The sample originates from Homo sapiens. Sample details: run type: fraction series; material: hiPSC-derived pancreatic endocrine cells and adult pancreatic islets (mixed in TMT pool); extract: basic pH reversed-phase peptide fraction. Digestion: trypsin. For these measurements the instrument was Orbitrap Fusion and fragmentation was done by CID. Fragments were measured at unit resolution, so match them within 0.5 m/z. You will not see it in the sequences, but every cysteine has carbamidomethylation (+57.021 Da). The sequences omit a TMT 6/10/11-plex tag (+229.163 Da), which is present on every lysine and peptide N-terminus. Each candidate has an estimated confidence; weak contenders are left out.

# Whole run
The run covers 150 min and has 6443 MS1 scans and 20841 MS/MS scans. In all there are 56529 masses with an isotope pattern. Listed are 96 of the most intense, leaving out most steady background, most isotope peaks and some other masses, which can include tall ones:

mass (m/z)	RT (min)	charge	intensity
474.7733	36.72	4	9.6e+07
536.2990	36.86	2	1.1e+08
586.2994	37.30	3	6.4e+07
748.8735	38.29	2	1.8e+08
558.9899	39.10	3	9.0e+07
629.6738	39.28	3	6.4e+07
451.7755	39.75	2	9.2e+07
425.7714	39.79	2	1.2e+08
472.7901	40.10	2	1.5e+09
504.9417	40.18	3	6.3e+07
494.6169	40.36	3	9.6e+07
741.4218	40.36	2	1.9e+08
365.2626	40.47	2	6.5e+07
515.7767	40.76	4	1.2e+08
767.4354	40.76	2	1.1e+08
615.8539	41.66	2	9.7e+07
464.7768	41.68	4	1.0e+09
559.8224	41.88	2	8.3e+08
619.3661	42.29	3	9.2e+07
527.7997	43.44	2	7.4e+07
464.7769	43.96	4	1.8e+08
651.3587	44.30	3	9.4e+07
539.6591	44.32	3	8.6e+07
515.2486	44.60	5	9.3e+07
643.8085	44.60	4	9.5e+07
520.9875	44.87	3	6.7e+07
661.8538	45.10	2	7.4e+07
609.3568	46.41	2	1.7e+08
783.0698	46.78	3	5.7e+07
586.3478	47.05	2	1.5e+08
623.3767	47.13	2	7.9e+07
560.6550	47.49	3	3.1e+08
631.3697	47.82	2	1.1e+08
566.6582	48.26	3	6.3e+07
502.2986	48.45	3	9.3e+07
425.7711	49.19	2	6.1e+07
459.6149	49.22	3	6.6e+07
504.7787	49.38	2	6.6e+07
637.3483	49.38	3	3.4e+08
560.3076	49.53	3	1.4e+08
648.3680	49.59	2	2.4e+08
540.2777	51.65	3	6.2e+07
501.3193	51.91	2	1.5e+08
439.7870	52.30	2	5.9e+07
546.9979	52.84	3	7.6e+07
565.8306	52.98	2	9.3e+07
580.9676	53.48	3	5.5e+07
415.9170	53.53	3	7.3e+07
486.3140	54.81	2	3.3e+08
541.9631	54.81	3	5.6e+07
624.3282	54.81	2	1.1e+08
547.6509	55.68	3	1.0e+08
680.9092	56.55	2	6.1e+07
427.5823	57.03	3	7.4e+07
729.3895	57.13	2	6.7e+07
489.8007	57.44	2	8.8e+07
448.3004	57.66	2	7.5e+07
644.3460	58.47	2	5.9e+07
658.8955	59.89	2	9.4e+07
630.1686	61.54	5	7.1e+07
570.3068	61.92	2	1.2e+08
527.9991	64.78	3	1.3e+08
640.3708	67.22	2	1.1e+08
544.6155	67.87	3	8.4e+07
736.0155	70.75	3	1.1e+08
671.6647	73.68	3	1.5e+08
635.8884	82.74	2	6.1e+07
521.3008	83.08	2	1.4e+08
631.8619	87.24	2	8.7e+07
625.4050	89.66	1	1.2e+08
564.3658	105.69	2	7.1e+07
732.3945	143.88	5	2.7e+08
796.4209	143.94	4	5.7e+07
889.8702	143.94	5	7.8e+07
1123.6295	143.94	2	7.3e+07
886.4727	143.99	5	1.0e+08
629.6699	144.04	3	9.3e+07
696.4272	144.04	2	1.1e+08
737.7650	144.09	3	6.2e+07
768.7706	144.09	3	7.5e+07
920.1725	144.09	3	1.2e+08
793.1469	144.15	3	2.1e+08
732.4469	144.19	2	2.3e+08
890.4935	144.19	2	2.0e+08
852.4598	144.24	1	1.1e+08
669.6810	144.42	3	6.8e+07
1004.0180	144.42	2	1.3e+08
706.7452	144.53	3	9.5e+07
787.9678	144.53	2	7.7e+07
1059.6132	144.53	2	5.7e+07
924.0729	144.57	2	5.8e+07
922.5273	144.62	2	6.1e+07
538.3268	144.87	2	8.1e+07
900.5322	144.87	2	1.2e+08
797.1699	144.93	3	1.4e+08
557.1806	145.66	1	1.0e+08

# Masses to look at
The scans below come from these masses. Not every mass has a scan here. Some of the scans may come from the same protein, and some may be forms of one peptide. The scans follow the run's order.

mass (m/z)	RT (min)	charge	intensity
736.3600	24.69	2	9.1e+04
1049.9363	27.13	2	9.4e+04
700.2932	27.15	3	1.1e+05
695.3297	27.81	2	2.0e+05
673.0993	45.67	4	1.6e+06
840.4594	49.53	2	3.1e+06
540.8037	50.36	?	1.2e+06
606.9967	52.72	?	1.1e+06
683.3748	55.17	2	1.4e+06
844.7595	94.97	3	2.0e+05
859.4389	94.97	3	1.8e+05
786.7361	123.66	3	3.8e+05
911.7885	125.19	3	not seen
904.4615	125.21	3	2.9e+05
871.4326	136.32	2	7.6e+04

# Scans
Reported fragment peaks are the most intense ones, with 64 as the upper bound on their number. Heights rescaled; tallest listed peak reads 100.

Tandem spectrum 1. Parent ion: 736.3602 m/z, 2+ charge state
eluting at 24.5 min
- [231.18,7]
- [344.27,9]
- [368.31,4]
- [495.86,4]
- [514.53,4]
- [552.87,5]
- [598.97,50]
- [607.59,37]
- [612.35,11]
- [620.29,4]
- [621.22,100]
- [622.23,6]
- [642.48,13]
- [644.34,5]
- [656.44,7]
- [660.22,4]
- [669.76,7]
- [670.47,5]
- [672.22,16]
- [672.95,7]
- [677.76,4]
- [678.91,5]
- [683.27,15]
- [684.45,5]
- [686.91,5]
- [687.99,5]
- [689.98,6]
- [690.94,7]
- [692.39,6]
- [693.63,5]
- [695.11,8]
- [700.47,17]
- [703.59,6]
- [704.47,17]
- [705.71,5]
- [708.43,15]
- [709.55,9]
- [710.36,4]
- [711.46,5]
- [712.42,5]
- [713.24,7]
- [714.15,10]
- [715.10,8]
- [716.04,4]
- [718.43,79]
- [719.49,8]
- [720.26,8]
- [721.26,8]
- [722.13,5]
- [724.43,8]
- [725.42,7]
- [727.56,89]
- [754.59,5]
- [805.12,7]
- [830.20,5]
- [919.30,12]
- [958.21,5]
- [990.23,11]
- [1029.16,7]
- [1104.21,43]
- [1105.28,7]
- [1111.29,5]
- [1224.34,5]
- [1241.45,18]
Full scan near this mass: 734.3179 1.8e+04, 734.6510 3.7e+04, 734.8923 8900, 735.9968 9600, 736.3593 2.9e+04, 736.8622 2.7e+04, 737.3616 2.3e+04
Assignment: NVAQYNANHPD, high
Source protein: Cytoplasmic dynein 1 heavy chain 1 (DYNC1H1, Q14204)
Fragment assignments:
b1	344.27
b9-H2O^2	612.35
b9^2	621.22
b4	642.48
precursor-H2O^2	727.56
b5	805.12
y7	830.20
b6	919.30
y8	958.21
b7	990.23
y9	1029.16
b8	1104.21
b8 M+1	1105.28
y10-NH3	1111.29
b9-NH3	1224.34
b9	1241.45

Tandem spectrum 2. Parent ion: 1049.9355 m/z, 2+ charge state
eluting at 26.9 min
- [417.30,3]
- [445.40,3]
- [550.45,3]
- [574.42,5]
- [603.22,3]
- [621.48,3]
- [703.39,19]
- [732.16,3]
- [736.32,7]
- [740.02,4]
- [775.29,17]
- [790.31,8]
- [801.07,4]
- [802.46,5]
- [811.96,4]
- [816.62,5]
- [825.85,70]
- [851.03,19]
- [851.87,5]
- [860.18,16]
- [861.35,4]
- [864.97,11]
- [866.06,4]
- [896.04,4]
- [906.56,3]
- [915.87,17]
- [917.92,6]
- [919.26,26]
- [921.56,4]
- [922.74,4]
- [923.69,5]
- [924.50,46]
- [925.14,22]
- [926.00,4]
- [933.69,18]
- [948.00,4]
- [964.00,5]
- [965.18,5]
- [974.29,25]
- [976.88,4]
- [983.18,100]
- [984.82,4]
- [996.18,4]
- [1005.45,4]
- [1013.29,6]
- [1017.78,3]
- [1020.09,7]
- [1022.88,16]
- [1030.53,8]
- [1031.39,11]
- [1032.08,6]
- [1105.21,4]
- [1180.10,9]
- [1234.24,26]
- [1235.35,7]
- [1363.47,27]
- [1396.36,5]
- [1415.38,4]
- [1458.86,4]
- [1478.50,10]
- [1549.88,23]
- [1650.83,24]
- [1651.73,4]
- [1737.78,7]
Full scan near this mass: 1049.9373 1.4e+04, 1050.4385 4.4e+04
Assignment: SQEESEEGEEDATSEVD, high
Source protein: Secretogranin-1 (CHGB, P05060)
Fragment assignments:
a2	417.30
y6-H2O	603.22
b4	703.39
y7	736.32
b5	790.31
y8	864.97
y8 M+1	866.06
b6	919.26
b7-H2O	1030.53
b7-NH3	1031.39
b8	1105.21
y11	1180.10
b9	1234.24
b9 M+1	1235.35
b10	1363.47
y13	1396.36
b11	1478.50
b13	1650.83
b13 M+1	1651.73
b14	1737.78

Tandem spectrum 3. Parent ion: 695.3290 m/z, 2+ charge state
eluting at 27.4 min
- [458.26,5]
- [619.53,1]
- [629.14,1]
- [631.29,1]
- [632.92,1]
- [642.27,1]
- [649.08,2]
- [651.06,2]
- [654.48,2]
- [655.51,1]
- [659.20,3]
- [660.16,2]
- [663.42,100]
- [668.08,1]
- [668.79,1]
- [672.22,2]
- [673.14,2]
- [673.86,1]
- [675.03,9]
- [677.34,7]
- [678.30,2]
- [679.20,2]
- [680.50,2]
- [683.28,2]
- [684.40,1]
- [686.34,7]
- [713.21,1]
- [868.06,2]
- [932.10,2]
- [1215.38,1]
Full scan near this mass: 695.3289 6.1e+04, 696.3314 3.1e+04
Assignment: LDGSM(ox)SYSER, low
Source protein: Lymphoid-specific helicase (HELLS, Q9NRZ9), if the peptide is right
Fragment assignments:
b2	458.26
precursor-H2O^2	686.34

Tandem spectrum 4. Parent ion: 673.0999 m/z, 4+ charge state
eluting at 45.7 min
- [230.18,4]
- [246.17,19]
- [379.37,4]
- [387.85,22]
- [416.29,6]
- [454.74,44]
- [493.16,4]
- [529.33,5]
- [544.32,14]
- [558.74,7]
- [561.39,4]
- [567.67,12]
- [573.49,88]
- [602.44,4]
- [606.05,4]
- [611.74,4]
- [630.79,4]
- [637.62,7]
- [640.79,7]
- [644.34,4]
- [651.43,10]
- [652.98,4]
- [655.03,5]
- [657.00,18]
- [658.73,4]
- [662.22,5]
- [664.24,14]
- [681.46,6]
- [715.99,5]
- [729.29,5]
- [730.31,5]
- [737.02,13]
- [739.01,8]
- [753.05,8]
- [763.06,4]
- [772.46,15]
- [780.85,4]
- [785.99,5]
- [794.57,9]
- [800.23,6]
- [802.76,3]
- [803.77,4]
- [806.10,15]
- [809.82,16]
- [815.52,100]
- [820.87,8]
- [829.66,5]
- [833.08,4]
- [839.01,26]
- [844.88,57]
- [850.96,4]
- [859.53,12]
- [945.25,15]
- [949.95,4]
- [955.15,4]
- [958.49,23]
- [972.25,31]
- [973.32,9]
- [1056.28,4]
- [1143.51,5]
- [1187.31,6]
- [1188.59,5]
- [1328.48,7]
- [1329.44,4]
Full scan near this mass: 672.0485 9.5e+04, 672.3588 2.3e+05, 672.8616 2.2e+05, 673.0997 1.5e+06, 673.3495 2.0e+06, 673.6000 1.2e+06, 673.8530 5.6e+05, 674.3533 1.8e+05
Assignment: WQQQGDLQDTKENREEAR, high
Source protein: Secretogranin-1 (CHGB, P05060)
Fragment assignments:
y2	246.17
y6^2	387.85
b1	416.29
y9^3	454.74
b2	544.32
y12^3	573.49
a3	644.34
y9^2	681.46
y10^2	739.01
a4 or b15^3	772.46
b16^3	815.52
y12^2	859.53
y14^2	945.25
b12^2	958.49
b6	972.25
b6 M+1	973.32
b9	1328.48
b9 M+1	1329.44

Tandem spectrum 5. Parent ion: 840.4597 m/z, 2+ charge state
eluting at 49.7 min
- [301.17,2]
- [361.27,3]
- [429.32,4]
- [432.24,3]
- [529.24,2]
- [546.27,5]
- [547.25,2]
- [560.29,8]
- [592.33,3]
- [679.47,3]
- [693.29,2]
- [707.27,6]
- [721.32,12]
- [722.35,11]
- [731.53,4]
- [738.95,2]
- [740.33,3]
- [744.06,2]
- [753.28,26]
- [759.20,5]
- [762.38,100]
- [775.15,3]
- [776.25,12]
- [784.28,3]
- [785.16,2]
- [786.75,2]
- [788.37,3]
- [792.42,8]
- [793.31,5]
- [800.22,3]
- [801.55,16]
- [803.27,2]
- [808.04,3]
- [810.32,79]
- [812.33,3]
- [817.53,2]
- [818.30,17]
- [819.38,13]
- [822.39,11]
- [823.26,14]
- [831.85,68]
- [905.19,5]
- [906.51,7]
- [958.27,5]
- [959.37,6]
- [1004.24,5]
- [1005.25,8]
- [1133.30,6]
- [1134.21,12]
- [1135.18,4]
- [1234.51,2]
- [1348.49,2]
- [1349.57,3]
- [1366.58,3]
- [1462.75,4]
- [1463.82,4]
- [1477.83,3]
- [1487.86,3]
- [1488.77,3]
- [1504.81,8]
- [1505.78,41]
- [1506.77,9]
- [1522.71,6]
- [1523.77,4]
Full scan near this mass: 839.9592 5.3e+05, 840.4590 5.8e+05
Assignment: AQYEALVETNRR with an M+1 precursor, high
Fragment assignments:
b1	301.17
b2	429.32
y4-NH3	529.24
y4	546.27
y4 M+1	547.25
b3	592.33
a4	693.29
b4	721.32
b11^2	753.28
b5	792.42
b5 M+1	793.31
precursor-NH3^2	831.85
b9	1234.51
b11-NH3	1487.86
b11-NH3 M+1	1488.77
b11	1504.81

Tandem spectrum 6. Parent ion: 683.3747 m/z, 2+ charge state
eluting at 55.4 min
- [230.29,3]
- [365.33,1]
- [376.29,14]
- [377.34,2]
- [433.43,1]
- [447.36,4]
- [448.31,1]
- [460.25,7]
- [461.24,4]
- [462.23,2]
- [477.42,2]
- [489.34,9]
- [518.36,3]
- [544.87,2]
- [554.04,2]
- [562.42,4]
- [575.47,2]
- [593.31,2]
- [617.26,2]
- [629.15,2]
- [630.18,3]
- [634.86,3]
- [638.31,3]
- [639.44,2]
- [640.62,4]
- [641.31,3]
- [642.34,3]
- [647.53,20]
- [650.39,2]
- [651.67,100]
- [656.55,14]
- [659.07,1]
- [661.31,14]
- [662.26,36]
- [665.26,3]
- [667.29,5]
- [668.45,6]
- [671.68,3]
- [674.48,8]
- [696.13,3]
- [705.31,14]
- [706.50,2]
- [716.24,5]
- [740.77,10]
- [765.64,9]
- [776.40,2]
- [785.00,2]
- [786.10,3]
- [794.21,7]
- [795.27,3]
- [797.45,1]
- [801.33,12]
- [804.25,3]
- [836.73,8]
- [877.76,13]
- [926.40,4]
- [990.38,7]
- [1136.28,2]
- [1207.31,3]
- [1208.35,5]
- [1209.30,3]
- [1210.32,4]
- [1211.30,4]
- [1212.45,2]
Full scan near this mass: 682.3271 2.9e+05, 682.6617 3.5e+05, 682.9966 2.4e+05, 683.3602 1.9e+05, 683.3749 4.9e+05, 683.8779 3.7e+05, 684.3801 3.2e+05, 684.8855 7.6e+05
Assignment: GSDTDVWK, high
Source protein: Protein O-mannosyl-transferase 1 (POMT1, Q9Y6A1)
Fragment assignments:
y1	376.29
y1 M+1	377.34
b3	489.34
y2	562.42
y3	661.31
precursor-H2O^2	674.48
b5	705.31
b5 M+1	706.50
b6	804.25
y5	877.76
b7	990.38

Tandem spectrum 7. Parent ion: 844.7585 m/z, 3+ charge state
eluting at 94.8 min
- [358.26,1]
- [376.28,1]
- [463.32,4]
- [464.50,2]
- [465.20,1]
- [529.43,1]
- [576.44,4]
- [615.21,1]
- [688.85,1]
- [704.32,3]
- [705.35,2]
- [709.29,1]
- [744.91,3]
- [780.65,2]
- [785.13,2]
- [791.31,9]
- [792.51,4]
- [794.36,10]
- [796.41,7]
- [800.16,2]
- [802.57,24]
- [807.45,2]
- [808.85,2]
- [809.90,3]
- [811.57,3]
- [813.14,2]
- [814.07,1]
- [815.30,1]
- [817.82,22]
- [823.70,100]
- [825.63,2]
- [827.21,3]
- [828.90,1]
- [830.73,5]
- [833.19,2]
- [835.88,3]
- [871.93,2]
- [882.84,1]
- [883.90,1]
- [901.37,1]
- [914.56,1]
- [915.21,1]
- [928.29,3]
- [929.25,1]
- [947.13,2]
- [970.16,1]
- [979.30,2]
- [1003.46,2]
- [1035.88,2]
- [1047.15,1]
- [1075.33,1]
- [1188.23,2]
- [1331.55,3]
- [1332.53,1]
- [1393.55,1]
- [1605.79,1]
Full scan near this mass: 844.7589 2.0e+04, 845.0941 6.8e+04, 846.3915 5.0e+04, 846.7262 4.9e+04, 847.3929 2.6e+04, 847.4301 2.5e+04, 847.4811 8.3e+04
Assignment: FGQM(ox)LGSNM(ox)TEFHSQISK, fairly high
Source protein: Cytoplasmic dynein 1 heavy chain 1 (DYNC1H1, Q14204)
Fragment assignments:
y2	463.32
y2 M+1	464.50
y3	576.44
y4	704.32
y4 M+1	705.35
y5	791.31
y5 M+1	792.51
b12^2	802.57
y12^2	827.21
y6	928.29
y6 M+1	929.25
b16^2	1035.88

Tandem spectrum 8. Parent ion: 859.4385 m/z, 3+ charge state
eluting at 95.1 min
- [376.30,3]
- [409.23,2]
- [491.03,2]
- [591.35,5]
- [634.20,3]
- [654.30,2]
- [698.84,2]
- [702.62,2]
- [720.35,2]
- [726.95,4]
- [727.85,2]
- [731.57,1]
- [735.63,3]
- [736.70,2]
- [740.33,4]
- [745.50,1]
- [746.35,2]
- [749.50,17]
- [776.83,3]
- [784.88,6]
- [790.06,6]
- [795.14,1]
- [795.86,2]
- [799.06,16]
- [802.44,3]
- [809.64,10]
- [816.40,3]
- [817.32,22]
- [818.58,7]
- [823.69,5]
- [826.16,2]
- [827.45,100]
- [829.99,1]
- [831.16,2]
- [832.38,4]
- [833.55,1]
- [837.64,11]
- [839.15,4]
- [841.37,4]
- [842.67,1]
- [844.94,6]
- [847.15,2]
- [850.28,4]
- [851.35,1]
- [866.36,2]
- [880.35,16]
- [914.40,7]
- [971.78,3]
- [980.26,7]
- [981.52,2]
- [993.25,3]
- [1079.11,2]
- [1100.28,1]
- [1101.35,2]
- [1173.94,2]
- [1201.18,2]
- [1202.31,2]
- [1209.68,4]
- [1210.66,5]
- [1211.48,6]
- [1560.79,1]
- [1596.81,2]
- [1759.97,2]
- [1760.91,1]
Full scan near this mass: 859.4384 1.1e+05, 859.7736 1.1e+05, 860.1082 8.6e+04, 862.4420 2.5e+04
Assignment: FQEDREFSAGTVYPETNK, high
Source protein: NEDD4-binding protein 1 (N4BP1, O75113)
Fragment assignments:
y1	376.30
b3	634.20
b11-H2O^2	740.33
b11^2 or b4	749.50
b12-H2O^2	790.06
b12^2	799.06
y5	817.32
y13-H2O^2	827.45
b13^2	880.35
y14^2	914.40
y15^2	971.78
b12	1596.81

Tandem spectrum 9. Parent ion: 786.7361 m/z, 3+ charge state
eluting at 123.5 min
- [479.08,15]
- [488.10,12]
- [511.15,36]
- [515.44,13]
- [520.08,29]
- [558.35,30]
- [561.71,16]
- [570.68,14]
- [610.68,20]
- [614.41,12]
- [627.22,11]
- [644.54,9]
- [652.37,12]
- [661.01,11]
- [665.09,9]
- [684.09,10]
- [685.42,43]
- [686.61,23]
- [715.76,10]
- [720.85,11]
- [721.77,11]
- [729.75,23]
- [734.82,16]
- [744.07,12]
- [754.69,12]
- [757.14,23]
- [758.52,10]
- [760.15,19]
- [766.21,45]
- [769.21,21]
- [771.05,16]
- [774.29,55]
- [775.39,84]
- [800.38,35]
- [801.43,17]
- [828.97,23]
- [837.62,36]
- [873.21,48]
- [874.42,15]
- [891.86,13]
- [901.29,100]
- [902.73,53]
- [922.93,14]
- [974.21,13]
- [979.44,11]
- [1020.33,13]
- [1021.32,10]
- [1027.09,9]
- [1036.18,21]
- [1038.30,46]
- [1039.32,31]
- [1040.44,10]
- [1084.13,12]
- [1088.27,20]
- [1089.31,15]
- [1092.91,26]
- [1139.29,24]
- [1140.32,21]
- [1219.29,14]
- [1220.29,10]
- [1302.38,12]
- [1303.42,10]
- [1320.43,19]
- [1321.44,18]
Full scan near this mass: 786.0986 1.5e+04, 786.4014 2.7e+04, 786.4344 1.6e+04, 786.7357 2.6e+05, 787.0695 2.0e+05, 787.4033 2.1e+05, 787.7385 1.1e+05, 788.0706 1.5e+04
Assignment: VNDTDVTNMTHTDAVNLLR, high
Source protein: Tyrosine-protein phosphatase non-receptor type 13 (PTPN13, Q12923)
Fragment assignments:
y6	685.42
y6 M+1	686.61
b5-NH3	757.14
b5	774.29
y7	800.38
y7 M+1	801.43
b13^2	837.62
b6 or b14^2	873.21
y8	901.29
b7	974.21
b16^2	979.44
b17^2	1036.18
y9	1038.30
y9 M+1	1039.32
b8	1088.27
b8 M+1	1089.31
y10	1139.29
y10 M+1	1140.32
b9	1219.29
b9 M+1	1220.29
b10	1320.43
b10 M+1	1321.44

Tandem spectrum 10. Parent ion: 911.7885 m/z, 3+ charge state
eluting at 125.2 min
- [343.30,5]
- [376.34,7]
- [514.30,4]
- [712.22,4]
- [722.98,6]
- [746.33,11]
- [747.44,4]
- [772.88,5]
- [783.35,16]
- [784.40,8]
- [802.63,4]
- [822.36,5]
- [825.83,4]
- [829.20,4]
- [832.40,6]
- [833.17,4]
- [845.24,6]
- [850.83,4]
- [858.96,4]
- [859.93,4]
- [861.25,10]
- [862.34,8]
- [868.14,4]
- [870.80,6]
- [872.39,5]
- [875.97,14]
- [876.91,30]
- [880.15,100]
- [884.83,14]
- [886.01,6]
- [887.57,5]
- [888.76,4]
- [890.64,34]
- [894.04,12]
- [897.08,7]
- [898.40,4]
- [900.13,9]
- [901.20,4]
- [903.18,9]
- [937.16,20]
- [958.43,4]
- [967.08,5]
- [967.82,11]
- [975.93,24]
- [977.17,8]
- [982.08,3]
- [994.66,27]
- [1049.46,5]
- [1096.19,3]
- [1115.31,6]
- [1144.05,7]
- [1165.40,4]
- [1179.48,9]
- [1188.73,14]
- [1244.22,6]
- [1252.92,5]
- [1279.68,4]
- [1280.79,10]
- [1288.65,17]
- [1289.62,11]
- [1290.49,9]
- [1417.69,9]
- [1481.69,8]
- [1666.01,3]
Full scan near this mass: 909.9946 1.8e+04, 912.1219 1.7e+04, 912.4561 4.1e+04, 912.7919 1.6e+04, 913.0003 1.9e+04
Assignment: QFYDQALQQAVVDDDANNAK with a sodium ion in place of a proton (+21.982 Da) (unlocalised), low
Source protein: CD81 antigen (CD81, P60033), if the peptide is right
Fragment assignments:
y1	376.34
y5	746.33
y5 M+1	747.44
b4	783.35
b4 M+1	784.40
y6	861.25
y14^2	876.91
y15-H2O^2 or y15-NH3^2	903.18
b14^2	937.16
y16-H2O^2	967.08
y16^2	975.93
b15^2	994.66
b18^2	1144.05
b19^2 or y19-H2O^2	1179.48
y19^2	1188.73

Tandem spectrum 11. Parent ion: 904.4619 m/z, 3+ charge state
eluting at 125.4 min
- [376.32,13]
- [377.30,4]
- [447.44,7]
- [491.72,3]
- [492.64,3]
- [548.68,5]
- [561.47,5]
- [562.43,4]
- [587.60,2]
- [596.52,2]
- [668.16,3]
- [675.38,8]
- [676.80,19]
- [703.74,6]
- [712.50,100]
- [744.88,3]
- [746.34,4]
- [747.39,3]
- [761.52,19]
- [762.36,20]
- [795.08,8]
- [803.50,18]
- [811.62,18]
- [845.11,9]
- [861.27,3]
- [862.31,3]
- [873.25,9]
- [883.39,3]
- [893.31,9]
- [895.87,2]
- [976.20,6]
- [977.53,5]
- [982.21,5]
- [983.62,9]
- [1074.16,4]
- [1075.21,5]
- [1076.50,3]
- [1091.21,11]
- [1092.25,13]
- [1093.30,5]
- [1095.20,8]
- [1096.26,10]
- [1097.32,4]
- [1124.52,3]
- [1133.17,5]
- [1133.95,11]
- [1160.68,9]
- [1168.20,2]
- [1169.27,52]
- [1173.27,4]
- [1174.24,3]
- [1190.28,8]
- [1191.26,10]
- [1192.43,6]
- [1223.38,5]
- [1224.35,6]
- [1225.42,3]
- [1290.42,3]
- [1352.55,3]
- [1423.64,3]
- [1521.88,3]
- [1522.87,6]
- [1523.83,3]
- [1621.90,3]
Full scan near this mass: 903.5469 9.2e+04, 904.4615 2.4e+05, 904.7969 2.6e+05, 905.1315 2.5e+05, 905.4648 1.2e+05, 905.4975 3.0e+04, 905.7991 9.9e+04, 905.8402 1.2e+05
Assignment: QFYDQALQQAVVDDDANNAK, high
Source protein: CD81 antigen (CD81, P60033)
Fragment assignments:
y1	376.32
y1 M+1	377.30
b3	668.16
y4	675.38
y12^2	744.88
y5	746.34
b11^2	761.52
y6	861.27
b5-H2O	893.31
y7	976.20
b6	982.21
b15^2	983.62
y8	1091.21
b18^2	1133.17
y19-NH3^2	1169.27
y9	1190.28
b8	1223.38

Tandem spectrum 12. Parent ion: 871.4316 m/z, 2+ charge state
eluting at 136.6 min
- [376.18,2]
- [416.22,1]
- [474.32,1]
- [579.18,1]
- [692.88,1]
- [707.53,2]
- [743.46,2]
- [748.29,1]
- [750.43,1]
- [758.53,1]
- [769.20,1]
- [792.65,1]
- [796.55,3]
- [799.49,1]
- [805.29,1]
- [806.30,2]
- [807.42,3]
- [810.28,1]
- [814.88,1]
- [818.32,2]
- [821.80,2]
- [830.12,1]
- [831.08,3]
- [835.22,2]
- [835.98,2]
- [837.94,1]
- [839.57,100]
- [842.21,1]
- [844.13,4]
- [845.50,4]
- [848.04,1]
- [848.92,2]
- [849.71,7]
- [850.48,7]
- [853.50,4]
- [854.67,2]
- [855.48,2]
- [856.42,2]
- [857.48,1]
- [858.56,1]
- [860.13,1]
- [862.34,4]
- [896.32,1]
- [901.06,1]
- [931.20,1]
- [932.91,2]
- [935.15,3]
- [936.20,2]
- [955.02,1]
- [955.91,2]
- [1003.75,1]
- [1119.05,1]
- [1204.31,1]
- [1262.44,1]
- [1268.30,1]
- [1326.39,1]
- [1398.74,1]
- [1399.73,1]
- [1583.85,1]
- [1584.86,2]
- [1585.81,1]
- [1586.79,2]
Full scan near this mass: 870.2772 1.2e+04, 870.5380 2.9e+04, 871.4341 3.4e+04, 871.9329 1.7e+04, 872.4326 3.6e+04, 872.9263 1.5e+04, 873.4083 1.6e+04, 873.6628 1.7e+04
Assignment: WYQVEGM(ox)EWLR, fairly high
Source protein: Lymphoid-specific helicase (HELLS, Q9NRZ9)
Fragment assignments:
y6	807.42
precursor-H2O^2	862.34

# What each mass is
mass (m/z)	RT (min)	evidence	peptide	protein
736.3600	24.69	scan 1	NVAQYNANHPD	DYNC1H1
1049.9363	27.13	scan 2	SQEESEEGEEDATSEVD	CHGB
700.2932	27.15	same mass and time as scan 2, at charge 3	SQEESEEGEEDATSEVD	CHGB
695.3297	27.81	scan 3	LDGSM(ox)SYSER (uncertain)	HELLS, if the peptide is right
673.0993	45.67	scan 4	WQQQGDLQDTKENREEAR	CHGB
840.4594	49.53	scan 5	AQYEALVETNRR with an M+1 precursor	-
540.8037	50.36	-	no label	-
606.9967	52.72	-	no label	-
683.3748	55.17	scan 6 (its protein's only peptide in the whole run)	GSDTDVWK	POMT1 (rests on one peptide)
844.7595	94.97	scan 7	FGQM(ox)LGSNM(ox)TEFHSQISK	DYNC1H1
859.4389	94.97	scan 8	FQEDREFSAGTVYPETNK	N4BP1
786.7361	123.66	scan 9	VNDTDVTNMTHTDAVNLLR	PTPN13
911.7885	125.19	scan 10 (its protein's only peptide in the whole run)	QFYDQALQQAVVDDDANNAK plus a sodium ion in place of a proton (+21.982 Da), site not determined (only a guess)	CD81, if the peptide is right (rests on one peptide)
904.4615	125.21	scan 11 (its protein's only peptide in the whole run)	QFYDQALQQAVVDDDANNAK	CD81 (rests on one peptide)
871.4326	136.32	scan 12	WYQVEGM(ox)EWLR	HELLS

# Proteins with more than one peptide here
- Scans 1 and 7: 2 peptides of Cytoplasmic dynein 1 heavy chain 1 (DYNC1H1, Q14204). These scans cover residues 1131-1148 and 2468-2478 of its 4646 residues.
- Scans 2 and 4: 2 peptides of Secretogranin-1 (CHGB, P05060). These scans cover residues 259-275 and 483-500 of its 677 residues.